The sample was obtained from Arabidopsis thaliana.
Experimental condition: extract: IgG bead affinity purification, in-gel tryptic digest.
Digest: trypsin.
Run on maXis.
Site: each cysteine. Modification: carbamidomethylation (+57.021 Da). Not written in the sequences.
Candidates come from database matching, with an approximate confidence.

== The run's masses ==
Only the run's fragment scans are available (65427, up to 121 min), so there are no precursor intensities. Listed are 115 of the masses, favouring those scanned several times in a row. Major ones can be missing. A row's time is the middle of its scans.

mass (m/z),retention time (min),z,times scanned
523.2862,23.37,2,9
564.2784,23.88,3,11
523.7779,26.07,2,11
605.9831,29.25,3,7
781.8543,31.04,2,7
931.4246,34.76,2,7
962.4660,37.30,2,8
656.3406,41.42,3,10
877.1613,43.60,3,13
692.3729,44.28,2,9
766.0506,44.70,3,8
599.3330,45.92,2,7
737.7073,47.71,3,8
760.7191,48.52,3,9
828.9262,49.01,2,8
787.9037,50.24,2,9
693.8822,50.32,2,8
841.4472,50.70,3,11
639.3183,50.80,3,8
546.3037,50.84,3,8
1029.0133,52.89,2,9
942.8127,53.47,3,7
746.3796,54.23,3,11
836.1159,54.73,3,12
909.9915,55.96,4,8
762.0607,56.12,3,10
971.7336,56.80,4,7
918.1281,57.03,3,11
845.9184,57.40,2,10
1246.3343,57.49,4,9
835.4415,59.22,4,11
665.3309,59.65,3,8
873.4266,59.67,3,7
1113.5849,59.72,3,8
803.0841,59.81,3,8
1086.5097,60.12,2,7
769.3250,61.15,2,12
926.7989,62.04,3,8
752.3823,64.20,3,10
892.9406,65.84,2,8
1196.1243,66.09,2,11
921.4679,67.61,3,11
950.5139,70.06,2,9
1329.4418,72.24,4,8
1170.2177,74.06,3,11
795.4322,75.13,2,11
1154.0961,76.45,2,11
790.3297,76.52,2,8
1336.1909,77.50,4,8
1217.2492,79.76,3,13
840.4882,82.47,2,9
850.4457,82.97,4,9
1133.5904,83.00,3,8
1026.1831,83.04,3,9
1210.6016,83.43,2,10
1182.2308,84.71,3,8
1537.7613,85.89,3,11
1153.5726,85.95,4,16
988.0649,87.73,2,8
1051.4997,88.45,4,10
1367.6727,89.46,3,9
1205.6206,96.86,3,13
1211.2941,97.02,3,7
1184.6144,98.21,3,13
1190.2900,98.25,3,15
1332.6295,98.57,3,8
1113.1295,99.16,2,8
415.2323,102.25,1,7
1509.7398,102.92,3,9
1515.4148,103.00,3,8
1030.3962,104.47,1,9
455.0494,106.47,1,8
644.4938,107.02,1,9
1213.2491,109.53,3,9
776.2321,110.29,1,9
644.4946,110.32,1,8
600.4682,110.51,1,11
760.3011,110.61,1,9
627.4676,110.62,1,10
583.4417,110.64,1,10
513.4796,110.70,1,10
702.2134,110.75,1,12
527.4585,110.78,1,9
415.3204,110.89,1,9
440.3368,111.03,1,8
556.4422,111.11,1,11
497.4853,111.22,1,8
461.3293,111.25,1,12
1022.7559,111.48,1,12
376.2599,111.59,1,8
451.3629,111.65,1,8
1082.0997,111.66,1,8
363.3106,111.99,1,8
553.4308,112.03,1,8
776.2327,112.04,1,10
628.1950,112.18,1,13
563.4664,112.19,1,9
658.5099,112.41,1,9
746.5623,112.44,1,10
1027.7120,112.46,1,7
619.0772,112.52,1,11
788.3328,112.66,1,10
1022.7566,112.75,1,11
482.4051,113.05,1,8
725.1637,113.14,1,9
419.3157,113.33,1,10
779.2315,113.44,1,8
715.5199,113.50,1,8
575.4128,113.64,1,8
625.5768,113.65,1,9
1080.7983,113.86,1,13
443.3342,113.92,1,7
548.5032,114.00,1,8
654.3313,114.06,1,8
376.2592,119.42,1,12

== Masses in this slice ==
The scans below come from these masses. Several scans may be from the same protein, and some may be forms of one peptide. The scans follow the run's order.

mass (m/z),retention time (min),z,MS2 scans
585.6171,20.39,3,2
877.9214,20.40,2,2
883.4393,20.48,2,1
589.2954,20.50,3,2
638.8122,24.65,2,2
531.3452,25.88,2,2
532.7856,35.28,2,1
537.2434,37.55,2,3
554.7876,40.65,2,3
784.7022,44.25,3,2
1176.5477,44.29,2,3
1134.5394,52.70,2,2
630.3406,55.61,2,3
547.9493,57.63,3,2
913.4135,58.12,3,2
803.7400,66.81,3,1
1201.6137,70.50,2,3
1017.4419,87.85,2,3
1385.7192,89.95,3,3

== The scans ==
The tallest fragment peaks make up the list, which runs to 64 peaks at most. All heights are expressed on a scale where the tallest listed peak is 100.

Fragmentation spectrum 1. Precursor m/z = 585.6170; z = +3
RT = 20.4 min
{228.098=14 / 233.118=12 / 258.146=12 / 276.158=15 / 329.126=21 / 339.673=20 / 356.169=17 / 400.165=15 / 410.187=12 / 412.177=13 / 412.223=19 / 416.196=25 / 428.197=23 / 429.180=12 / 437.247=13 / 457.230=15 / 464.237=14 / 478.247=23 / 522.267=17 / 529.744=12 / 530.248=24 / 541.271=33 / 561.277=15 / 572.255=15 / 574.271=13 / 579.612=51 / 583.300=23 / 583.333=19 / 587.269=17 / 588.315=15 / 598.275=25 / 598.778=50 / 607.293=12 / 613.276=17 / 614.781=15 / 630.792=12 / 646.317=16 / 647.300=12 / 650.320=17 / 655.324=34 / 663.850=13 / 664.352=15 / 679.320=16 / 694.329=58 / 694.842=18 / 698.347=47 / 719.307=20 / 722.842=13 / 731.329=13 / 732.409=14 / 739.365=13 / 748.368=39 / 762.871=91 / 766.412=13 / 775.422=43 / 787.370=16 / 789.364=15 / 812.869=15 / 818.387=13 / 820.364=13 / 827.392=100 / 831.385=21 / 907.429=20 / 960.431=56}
Putative peptide: QMSVIHVEHSETTEK (high)
Fragment matches:
y6	694.33
y8	960.43
parent-H2O+++	579.61
y10++	598.78
y13++	748.37
y11++	655.32
b5-H2O	541.27
y7++	416.20
y9++	530.25
b4-H2O	428.20
y4	478.25
b3-H2O	329.13
y7	831.39
b8-NH3	907.43
b6-H2O++	339.67
b9-H2O++	522.27
y11-H2O++	646.32
b6-NH3	679.32
y2	276.16
b13-H2O++	731.33
internal SVIH	437.25
y13-H2O++	739.37
b4-NH3	429.18
b11-NH3++	630.79
y5	607.29
y2-H2O	258.15

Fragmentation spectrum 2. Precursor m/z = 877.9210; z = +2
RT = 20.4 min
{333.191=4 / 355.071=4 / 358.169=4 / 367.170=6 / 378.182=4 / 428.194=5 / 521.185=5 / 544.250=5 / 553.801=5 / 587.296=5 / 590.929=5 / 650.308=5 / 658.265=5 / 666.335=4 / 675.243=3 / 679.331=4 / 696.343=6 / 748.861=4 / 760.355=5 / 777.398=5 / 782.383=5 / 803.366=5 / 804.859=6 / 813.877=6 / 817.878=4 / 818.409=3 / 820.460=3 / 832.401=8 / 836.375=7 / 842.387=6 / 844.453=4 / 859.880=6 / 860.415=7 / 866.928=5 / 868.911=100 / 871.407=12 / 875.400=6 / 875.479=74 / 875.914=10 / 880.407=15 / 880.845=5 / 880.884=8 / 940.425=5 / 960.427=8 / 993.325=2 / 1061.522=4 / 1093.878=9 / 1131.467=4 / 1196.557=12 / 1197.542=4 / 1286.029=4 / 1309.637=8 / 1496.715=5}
Putative peptide: QMSVIHVEHSETTEK (fairly high)
Fragment matches:
parent-H2O++	868.91
y10	1196.56
y8	960.43
y11	1309.64
b14++	804.86
b6	696.34
b7-H2O	777.40
b4-H2O	428.19
b6-NH3	679.33
b9	1061.52

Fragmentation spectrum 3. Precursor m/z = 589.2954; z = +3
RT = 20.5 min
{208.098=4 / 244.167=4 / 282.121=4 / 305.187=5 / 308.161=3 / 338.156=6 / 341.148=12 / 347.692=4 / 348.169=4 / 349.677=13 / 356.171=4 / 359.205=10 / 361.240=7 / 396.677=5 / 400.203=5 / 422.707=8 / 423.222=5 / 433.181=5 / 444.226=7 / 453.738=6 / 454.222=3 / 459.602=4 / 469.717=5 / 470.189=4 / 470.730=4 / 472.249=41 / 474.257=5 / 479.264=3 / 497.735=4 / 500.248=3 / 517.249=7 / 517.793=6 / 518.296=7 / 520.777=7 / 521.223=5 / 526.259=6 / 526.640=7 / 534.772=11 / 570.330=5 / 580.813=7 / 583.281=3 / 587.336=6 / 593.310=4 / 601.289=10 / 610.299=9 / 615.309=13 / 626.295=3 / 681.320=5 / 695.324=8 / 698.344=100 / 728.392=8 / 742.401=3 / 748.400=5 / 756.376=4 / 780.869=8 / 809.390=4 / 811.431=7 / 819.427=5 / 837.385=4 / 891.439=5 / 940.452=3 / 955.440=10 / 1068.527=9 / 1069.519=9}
Putative peptide: KKNDEPDQLPEPAER (fairly high)
Fragment matches:
y6	698.34
y4	472.25
y6++	349.68
b5	615.31
internal PDQ	341.15
b9++	534.77
y5	601.29
b8	955.44
b9	1068.53
b6-NH3	695.32
y7	811.43
b9-NH3++	526.26
b8-NH3++	469.72
y6-NH3	681.32
b7-H2O	809.39
b6-NH3++	348.17
internal EPDQ	470.19
parent-H2O+++	583.28
b5++	308.16

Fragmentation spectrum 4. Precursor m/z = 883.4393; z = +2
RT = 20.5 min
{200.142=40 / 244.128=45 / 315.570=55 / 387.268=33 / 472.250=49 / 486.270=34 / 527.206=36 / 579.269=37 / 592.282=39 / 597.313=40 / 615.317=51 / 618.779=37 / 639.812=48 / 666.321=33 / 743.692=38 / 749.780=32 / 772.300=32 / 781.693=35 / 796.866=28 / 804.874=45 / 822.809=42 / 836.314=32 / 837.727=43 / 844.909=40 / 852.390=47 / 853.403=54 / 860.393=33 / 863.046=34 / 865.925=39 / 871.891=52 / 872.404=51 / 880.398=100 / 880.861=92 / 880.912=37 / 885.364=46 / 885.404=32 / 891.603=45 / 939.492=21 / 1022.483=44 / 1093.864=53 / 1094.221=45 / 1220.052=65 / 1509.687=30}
Putative peptide: KKNDEPDQLPEPAER (fairly high)
Fragment matches:
b5	615.32
y4	472.25
b4	486.27
y13	1509.69
y8	939.49

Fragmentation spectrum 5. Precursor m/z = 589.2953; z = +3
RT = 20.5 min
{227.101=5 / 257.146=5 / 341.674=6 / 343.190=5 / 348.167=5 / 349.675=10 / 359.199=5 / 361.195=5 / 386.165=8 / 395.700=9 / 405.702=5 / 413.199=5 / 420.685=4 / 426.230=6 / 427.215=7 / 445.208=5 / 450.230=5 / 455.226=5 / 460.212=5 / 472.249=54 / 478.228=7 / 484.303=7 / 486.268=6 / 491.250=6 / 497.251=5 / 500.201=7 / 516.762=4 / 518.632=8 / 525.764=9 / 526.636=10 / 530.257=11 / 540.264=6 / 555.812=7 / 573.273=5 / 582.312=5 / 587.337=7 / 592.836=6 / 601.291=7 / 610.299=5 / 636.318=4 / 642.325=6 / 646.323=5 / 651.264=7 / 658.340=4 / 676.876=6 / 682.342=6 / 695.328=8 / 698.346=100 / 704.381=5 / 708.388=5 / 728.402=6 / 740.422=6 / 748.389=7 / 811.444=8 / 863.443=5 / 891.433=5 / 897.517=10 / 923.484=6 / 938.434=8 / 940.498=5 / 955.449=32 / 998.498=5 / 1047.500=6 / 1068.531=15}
The same precursor as scan 3 and at about the same time. The peaks in common include that scan's b8, b9, y4, y5, y6 and y6++.
Putative peptide: KKNDEPDQLPEPAER (fairly high)
Fragment matches:
y6	698.35
y4	472.25
b8	955.45
b9	1068.53
y6++	349.68
b9-H2O++	525.76
b6-NH3	695.33
y5	601.29
b8++	478.23
b4	486.27
y4-NH3	455.23
internal EP	227.10
b6-NH3++	348.17

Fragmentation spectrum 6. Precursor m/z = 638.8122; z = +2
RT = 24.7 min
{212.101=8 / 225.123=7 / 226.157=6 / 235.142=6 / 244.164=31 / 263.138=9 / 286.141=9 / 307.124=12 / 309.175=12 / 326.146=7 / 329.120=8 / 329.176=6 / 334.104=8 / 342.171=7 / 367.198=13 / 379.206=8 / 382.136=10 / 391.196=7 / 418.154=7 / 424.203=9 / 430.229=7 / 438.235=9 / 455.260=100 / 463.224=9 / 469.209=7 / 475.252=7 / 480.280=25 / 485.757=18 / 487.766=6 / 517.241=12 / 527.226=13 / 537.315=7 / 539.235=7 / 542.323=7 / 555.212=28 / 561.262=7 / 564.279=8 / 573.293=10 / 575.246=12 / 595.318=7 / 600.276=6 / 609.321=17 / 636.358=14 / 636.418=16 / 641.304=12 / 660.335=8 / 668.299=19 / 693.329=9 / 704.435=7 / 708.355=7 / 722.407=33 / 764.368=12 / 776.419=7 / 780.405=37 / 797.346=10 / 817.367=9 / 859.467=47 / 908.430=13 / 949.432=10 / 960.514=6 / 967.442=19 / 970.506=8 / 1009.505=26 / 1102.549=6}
Putative peptide: SSDQHLELGYK (high)
Fragment matches:
y7	859.47
y6	722.41
b5	555.21
y4	480.28
b9	967.44
b6	668.30
y8-NH3++	485.76
y5	609.32
y3	367.20
b7	797.35
b9-H2O	949.43
y8-NH3	970.51
internal QHL	379.21
b4	418.15
y7++	430.23
b6-NH3++	326.15
y9	1102.55

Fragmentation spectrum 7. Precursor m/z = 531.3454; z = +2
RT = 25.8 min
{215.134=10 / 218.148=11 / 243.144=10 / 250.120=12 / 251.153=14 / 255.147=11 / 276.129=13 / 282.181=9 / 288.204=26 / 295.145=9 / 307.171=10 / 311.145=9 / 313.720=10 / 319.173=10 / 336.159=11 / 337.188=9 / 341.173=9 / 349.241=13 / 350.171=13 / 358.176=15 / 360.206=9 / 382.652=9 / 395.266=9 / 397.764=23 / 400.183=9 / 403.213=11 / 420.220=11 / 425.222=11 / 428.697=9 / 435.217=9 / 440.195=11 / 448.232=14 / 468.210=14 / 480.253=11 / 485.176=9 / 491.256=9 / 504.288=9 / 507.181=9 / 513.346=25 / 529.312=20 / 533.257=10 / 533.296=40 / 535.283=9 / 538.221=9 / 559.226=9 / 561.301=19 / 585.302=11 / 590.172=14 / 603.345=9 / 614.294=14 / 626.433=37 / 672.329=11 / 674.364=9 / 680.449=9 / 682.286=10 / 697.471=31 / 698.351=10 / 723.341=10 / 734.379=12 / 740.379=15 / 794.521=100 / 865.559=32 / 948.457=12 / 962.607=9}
Putative peptide: VPAPAILKPR (high)
Fragment matches:
y7	794.52
y5	626.43
y8	865.56
y6	697.47
y4	513.35
y7++	397.76
y6++	349.24
y2-NH3	255.15
y5++	313.72
internal PAPA	337.19
y9	962.61
internal PAI	282.18
y6-NH3	680.45
internal PAIL	395.27

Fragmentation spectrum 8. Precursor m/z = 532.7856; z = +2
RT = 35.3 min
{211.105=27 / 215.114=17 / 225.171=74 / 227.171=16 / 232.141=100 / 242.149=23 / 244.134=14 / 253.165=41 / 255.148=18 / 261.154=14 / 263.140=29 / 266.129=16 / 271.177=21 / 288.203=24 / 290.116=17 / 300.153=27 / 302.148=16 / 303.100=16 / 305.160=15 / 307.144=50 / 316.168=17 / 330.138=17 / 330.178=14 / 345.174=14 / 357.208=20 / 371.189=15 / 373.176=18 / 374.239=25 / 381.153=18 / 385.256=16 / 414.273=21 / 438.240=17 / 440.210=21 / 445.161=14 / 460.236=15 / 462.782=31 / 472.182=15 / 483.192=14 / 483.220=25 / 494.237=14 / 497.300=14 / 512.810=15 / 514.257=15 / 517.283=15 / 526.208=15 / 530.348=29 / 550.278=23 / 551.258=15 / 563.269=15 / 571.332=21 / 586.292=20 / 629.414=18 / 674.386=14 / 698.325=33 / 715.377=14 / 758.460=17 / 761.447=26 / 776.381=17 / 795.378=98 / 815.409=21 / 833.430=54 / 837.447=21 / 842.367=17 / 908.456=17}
Putative peptide: RIPFGFDGR (high)
Fragment matches:
y2	232.14
y7	795.38
b7	833.43
b2-NH3	253.17
y6	698.33
b5	571.33
y2-NH3	215.11
y8	908.46
y3-NH3	330.14
internal PFG	302.15
y5	551.26
y4	494.24

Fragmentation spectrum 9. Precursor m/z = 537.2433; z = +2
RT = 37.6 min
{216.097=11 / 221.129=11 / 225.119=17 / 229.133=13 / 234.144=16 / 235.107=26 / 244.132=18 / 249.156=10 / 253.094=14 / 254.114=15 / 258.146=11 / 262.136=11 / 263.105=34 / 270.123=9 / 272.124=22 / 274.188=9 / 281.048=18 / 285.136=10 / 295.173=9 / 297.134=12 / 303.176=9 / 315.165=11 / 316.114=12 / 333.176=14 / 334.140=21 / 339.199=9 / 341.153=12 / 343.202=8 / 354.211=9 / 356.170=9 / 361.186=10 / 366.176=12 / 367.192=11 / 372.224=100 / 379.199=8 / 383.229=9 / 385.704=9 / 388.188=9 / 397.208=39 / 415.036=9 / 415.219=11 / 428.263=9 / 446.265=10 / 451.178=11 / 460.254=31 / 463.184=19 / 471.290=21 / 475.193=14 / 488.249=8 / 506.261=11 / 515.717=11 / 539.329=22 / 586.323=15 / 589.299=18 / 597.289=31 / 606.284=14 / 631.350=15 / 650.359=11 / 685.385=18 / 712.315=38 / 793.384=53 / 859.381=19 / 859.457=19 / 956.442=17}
Putative peptide: DVFDAEYSK (fairly high)
Fragment matches:
y3	397.21
y6	712.32
y5	597.29
y7	859.38
y2	234.14
y3-H2O	379.20

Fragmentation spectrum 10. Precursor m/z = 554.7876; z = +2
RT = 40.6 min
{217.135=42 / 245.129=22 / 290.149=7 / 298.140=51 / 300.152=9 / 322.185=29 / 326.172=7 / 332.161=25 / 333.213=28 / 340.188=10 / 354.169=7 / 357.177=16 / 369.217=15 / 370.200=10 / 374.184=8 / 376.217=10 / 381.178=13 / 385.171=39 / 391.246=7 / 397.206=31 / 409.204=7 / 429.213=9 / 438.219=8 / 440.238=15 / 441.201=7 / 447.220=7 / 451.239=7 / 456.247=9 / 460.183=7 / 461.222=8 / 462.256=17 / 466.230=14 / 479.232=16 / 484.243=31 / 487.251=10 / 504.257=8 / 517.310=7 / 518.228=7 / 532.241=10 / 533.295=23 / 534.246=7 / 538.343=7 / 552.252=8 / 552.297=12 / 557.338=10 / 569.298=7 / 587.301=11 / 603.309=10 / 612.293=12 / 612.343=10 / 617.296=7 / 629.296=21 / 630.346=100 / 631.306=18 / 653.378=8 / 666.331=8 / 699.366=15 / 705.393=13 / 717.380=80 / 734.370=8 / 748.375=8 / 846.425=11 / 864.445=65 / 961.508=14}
Putative peptide: FPFSPAEVSK (high)
Fragment matches:
y6	630.35
y7	717.38
y8	864.45
internal PAE	298.14
a2	217.14
internal SPAE	385.17
internal PAEVS	484.24
internal PAEV	397.21
y3	333.21
internal PFS	332.16
y5	533.30
b2	245.13
internal PFSPAE	629.30
y4	462.26
b4	479.23
y7-H2O	699.37
y9	961.51
y8-H2O	846.43
y6-H2O	612.34
internal PFSP	429.21
b4-H2O	461.22
b3-H2O	374.18

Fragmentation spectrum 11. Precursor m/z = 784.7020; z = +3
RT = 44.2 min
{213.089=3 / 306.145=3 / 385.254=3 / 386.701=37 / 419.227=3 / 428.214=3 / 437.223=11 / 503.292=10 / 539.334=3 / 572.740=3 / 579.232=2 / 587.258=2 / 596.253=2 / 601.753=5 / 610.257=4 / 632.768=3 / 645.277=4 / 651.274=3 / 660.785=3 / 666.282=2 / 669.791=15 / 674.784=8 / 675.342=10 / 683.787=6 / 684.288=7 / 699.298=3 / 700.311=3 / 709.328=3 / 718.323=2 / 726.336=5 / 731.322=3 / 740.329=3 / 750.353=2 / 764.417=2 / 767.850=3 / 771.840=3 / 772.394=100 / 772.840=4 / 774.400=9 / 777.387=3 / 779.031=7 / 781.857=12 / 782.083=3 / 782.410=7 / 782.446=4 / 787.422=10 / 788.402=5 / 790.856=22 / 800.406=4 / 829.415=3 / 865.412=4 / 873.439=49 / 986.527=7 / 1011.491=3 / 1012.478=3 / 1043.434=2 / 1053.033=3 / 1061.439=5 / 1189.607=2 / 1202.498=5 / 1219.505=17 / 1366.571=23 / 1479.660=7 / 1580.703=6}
Putative peptide: YSAWHADTETGFITPGDTQVR (fairly high)
Fragment matches:
y7	772.39
y8	873.44
y7++	386.70
b12	1366.57
b14++	790.86
b11	1219.51
b14-H2O++	781.86
y8++	437.22
y6	675.34
y4	503.29
b12-H2O++	674.78
parent-NH3+++	779.03
y9	986.53
b12++ isotope	684.29
b13	1479.66
b14	1580.70
b12++	683.79
b9	1061.44
b11++	610.26
b5	645.28
b13++	740.33
internal TGF	306.15
y8-H2O++	428.21
internal TGFI	419.23
b10-H2O++	572.74
b13-H2O++	731.32
b9-H2O	1043.43

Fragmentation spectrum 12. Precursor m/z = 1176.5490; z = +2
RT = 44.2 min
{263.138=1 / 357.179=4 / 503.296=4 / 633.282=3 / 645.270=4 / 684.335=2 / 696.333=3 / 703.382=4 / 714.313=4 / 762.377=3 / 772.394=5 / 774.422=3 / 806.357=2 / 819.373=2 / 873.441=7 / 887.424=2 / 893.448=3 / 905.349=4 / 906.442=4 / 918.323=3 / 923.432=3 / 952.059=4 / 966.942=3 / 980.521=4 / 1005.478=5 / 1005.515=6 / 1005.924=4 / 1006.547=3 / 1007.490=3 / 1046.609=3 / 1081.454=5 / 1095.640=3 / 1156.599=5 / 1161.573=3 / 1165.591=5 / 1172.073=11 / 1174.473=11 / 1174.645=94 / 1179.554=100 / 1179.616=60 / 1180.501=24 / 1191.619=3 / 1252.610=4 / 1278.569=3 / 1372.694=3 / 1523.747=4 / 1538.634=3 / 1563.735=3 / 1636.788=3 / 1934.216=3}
The same neutral mass as scan 11, in a different charge state and at about the same time. The peaks in common include scan 11's b5, y4, y7 and y8.
Putative peptide: YSAWHADTETGFITPGDTQVR (fairly high)
Fragment matches:
y8	873.44
y7	772.39
y4	503.30
b5	645.27
y15	1636.79
b18-H2O++	966.94

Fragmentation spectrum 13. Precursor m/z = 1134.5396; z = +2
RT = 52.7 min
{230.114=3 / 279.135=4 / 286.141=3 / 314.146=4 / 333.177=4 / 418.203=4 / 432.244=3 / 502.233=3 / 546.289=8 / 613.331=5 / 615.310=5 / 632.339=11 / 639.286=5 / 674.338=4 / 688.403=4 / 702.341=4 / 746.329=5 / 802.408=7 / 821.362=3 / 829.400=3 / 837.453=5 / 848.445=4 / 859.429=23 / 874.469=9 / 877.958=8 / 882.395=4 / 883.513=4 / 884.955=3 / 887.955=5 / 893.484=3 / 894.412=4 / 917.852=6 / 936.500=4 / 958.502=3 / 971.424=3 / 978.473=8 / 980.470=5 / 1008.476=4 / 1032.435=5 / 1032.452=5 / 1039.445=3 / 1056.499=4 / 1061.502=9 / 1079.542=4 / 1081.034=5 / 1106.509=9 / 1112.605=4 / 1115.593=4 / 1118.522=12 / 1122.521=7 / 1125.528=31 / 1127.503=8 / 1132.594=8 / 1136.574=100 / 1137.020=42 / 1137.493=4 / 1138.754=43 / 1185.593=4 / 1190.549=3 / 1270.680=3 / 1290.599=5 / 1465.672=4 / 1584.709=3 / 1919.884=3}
Putative peptide: GSFINISQMTACVGQQNVEGK (high)
Fragment matches:
parent-H2O++	1125.53
y8	859.43
y10	1118.52
b6	632.34
b10-H2O	1061.50
y5	546.29
b9	978.47
y7	802.41
b6-NH3	615.31
y12	1290.60
y18-NH3++	980.47
y3	333.18
internal GQQ	314.15
y6	674.34
b7-NH3	702.34
b5-NH3	502.23
y4	432.24
internal VEG	286.14
y9	958.50

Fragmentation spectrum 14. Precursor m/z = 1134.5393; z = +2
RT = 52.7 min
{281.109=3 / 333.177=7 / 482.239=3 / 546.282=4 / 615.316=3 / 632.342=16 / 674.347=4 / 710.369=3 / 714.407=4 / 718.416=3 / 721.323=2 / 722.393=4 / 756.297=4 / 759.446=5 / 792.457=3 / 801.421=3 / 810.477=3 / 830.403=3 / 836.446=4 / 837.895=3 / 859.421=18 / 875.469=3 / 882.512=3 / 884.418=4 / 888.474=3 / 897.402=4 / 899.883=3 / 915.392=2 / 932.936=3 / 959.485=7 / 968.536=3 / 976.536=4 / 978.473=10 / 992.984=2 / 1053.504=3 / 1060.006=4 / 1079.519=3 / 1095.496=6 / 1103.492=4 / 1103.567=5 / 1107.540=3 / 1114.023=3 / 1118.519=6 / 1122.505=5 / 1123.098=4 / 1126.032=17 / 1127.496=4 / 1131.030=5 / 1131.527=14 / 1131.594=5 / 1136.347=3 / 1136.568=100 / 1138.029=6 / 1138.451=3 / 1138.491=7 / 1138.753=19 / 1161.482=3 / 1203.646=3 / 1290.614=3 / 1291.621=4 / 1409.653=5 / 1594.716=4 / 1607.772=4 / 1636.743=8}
The same precursor as scan 13 and at about the same time. Shared peaks include scan 13's b6, b9, y3, y5, y6, y8, y10 and y12.
Putative peptide: GSFINISQMTACVGQQNVEGK (fairly high)
Fragment matches:
y8	859.42
parent-NH3++	1126.03
b6	632.34
b9	978.47
y15	1636.74
y3	333.18
y10	1118.52
b13	1409.65
y5	546.28
y6	674.35
b15	1594.72
y12 isotope	1291.62
y12	1290.61
b10	1079.52
y19-H2O++	1053.50
b6-NH3	615.32
b8-NH3	830.40

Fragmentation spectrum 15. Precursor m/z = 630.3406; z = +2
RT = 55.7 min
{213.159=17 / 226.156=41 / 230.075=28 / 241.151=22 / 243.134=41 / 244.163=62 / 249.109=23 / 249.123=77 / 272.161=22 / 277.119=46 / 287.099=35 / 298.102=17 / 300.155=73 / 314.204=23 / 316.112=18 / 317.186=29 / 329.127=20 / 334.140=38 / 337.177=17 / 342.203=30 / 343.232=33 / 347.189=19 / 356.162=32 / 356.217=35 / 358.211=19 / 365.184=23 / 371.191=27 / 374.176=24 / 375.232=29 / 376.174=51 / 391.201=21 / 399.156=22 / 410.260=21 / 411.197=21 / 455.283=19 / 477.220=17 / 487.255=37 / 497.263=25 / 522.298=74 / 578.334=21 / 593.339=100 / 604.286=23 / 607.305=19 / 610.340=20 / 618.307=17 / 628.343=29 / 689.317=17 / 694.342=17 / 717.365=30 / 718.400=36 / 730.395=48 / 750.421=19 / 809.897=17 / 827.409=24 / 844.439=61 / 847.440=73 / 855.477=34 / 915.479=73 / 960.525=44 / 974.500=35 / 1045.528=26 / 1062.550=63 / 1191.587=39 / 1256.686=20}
Putative peptide: AEVLELMMVPK (high)
Fragment matches:
y7	847.44
b3	300.16
y2	244.16
y8	960.53
y2-H2O	226.16
y6	718.40
y3	343.23
a3	272.16

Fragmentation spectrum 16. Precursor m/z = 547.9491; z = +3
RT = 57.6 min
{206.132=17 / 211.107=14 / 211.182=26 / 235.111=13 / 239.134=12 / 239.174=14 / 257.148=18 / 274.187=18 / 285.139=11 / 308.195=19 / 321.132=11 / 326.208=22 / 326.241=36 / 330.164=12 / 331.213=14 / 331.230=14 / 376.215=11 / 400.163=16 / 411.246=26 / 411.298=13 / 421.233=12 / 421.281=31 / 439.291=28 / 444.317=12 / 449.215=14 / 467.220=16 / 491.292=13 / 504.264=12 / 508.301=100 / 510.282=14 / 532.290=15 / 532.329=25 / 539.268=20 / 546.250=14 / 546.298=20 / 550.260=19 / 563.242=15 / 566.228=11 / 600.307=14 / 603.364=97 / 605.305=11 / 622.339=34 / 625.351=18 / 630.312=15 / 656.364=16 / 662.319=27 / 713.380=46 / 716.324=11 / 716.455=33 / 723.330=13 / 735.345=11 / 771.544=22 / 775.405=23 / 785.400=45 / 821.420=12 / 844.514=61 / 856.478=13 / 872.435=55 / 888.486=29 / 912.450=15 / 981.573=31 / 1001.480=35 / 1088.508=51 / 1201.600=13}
Putative peptide: SEDDLTHQLAMIIR (fairly high)
Fragment matches:
y5	603.36
y7	844.51
y12++	713.38
y6	716.46
y8	981.57
y4	532.33
y8++	491.29
parent++	821.42

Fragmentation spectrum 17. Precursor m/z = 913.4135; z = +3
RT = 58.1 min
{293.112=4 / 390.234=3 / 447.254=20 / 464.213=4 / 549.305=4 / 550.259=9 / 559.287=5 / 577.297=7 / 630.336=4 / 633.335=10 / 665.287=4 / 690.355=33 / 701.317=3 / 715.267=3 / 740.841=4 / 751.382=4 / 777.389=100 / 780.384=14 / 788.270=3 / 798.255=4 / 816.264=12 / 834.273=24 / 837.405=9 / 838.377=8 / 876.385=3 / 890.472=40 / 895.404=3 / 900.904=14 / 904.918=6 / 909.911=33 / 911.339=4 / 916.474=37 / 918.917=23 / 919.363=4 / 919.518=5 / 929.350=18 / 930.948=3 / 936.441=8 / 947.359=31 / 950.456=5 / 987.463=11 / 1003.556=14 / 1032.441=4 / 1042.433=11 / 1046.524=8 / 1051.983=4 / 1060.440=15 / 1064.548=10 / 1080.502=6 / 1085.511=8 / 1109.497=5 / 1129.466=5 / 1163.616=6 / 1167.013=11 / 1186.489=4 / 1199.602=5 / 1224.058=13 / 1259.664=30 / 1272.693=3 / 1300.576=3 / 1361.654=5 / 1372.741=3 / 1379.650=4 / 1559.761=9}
Putative peptide: YEIDDENWNPTYLSDEHLEDLK (fairly high)
Fragment matches:
y13++	780.38
y19++	1167.01
y16++	987.46
y14++	837.41
y13	1559.76
y9	1085.51
y11	1361.65
y18++	1109.50
b2	293.11
y17++	1051.98

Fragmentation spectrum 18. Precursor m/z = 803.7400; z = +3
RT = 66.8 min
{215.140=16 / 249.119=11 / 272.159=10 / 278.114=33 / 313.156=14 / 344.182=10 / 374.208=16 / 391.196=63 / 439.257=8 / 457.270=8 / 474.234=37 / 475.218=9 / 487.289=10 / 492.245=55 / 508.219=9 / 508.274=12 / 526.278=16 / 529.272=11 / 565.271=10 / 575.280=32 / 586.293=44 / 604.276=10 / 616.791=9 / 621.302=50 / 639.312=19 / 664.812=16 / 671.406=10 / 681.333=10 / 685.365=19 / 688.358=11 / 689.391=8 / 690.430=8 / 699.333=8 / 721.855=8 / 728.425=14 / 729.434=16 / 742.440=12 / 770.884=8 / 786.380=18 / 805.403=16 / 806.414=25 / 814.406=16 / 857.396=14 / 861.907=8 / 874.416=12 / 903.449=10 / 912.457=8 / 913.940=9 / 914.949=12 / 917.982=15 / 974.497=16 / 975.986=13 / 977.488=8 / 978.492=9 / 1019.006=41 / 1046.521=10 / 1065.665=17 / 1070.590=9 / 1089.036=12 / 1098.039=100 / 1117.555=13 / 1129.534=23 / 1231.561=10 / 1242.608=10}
Putative peptide: TLGTSN(deam)GSLVHVIWEEVGPDAAR (fairly high)
Fragment matches:
y21++	1098.04
y6	586.29
y19++	1019.01
y10	1129.53
y7	685.37
b2	215.14
y8	814.41
y17++	917.98
y21-H2O++	1089.04
y5	529.27
b3	272.16
y11	1242.61
b17-H2O++	903.45
y10++	565.27
b17++	912.46

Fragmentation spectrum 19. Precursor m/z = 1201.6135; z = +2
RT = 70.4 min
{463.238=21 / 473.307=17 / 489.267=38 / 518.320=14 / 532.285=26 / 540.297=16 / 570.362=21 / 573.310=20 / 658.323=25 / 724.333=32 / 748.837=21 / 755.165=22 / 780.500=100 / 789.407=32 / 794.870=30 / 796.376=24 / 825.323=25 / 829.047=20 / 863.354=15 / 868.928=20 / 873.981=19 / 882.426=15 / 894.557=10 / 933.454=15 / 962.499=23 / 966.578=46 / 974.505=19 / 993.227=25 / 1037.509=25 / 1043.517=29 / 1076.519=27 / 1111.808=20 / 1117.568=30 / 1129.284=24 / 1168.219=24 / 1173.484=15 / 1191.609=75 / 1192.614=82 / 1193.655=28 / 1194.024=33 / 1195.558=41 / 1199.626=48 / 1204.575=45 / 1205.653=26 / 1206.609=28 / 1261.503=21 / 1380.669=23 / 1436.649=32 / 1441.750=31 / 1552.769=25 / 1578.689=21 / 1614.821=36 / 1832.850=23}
Putative peptide: FQLGTEIATN(deam)GDSTWPLPVNIK (medium)
Fragment matches:
y7	780.50
parent-H2O++	1192.61
y8	966.58
b7	789.41
b14	1436.65
y13	1441.75
b10	1076.52
b6-H2O	658.32
b17	1832.85
y5	570.36
y4	473.31

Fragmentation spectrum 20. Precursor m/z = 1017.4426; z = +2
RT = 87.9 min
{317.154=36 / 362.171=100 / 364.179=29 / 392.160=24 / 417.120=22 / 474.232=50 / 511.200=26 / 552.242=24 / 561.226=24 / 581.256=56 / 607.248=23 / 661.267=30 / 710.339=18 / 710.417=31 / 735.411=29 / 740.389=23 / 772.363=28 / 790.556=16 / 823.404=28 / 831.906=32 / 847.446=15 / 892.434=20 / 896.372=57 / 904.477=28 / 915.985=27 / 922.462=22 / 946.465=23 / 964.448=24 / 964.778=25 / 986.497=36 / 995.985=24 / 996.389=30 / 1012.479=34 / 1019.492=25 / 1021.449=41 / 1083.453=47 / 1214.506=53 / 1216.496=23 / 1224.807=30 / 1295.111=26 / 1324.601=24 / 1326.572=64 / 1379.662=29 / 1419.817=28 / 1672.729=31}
Putative peptide: DVFMNTLMWWEDFDGK (fairly high)
Fragment matches:
b3	362.17
y10	1326.57
y7	896.37
y5	581.26
y13	1672.73
b10	1324.60
b5	607.25

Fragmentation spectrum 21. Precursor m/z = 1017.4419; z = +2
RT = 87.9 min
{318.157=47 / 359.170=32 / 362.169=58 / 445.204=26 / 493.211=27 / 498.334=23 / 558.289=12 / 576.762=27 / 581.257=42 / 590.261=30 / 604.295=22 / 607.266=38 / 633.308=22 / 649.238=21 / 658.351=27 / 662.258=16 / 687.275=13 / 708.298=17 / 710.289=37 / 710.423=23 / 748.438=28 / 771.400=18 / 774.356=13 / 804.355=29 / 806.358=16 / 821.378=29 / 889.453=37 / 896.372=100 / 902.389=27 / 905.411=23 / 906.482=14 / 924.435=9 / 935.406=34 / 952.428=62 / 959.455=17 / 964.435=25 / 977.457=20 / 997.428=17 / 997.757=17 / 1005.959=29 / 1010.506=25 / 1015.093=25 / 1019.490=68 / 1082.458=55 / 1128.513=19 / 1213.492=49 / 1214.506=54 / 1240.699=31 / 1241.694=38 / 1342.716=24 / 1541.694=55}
Same precursor as scan 20 and at about the same time. Recurring here: scan 20's b3, y5 and y7.
Putative peptide: DVFMNTLMWWEDFDGK (high)
Fragment matches:
y7	896.37
b8	952.43
b3	362.17
y12	1541.69
y8	1082.46
y9 isotope	1214.51
y9	1213.49
y5	581.26
b5	607.27
y6	710.29
b8-NH3	935.41
b7	821.38
b7-NH3	804.36
b4	493.21
b6	708.30
a8	924.44

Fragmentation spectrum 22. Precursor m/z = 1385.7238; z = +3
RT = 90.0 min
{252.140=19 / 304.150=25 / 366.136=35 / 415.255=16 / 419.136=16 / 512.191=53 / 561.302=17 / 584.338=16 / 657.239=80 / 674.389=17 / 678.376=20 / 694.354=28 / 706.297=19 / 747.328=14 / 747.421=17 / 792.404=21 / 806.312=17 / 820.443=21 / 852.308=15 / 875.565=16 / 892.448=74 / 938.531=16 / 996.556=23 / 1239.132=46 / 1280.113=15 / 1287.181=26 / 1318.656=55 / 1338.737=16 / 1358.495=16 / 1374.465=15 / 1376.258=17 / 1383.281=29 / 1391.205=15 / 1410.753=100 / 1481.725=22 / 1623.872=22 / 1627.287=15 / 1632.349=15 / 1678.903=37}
Putative peptide: TVITPDPTINIDELGVPWSIALNLTYPETVTPYNIER (low)
Fragment matches:
y7	892.45
y11	1318.66
y21++	1239.13
b16	1678.90
y5	694.35
y12	1481.73
b4	415.26
b9	938.53

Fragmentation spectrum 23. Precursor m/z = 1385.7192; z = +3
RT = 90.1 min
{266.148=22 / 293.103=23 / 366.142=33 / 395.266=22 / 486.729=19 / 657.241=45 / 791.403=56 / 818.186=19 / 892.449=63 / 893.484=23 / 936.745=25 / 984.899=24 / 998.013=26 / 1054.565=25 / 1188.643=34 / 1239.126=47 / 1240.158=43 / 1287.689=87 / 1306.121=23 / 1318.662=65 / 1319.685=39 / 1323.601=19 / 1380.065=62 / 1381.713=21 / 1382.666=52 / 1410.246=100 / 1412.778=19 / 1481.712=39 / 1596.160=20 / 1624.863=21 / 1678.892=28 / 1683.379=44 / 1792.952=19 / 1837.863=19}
Putative peptide: TVITPDPTINIDELGVPWSIALNLTYPETVTPYNIER (low)
Fragment matches:
y11	1318.66
y7	892.45
parent-NH3+++	1380.07
y6	791.40
y21++	1239.13
y12	1481.71
b16	1678.89
y4++	266.15

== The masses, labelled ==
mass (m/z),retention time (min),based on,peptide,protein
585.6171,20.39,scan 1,QMSVIHVEHSETTEK,NRPB1
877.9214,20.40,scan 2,QMSVIHVEHSETTEK,NRPB1
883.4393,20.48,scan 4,KKNDEPDQLPEPAER,NRPB1
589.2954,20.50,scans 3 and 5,KKNDEPDQLPEPAER,NRPB1
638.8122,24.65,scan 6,SSDQHLELGYK,NRPB1
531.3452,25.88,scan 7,VPAPAILKPR,NRPB1
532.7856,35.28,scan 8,RIPFGFDGR,NRPB1
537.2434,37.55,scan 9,DVFDAEYSK,NRPB1
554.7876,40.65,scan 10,FPFSPAEVSK,NRPB1
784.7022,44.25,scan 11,YSAWHADTETGFITPGDTQVR,NRPB1
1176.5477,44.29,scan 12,YSAWHADTETGFITPGDTQVR,NRPB1
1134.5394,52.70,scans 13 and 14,GSFINISQMTACVGQQNVEGK,NRPB1
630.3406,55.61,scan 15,AEVLELMMVPK,NRPB1
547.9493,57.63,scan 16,SEDDLTHQLAMIIR,NRPB1
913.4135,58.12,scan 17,YEIDDENWNPTYLSDEHLEDLK,NRPB1
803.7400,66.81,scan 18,TLGTSN(deam)GSLVHVIWEEVGPDAAR,NRPB1
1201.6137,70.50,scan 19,FQLGTEIATN(deam)GDSTWPLPVNIK (uncertain),"NRPB1, if the peptide is right"
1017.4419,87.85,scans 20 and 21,DVFMNTLMWWEDFDGK,NRPB1
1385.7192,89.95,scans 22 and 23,TVITPDPTINIDELGVPWSIALNLTYPETVTPYNIER (uncertain),"NRPB1, if the peptide is right"

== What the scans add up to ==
- Scans 1, 2, 3, 4, 5, 6, 7, 8, 9, 10, 11, 12, 13, 14, 15, 16, 17, 18, 20 and 21: 14 peptides of DNA-directed RNA polymerase II subunit RPB1 (NRPB1, P18616). These scans cover residues 5-14, 30-44, 195-209, 269-282, 435-445, 513-523, 558-583, 605-625, 640-662, 772-801, 918-939 and 946-954 of its 1839 residues. Scans 19, 22 and 23 may belong here too.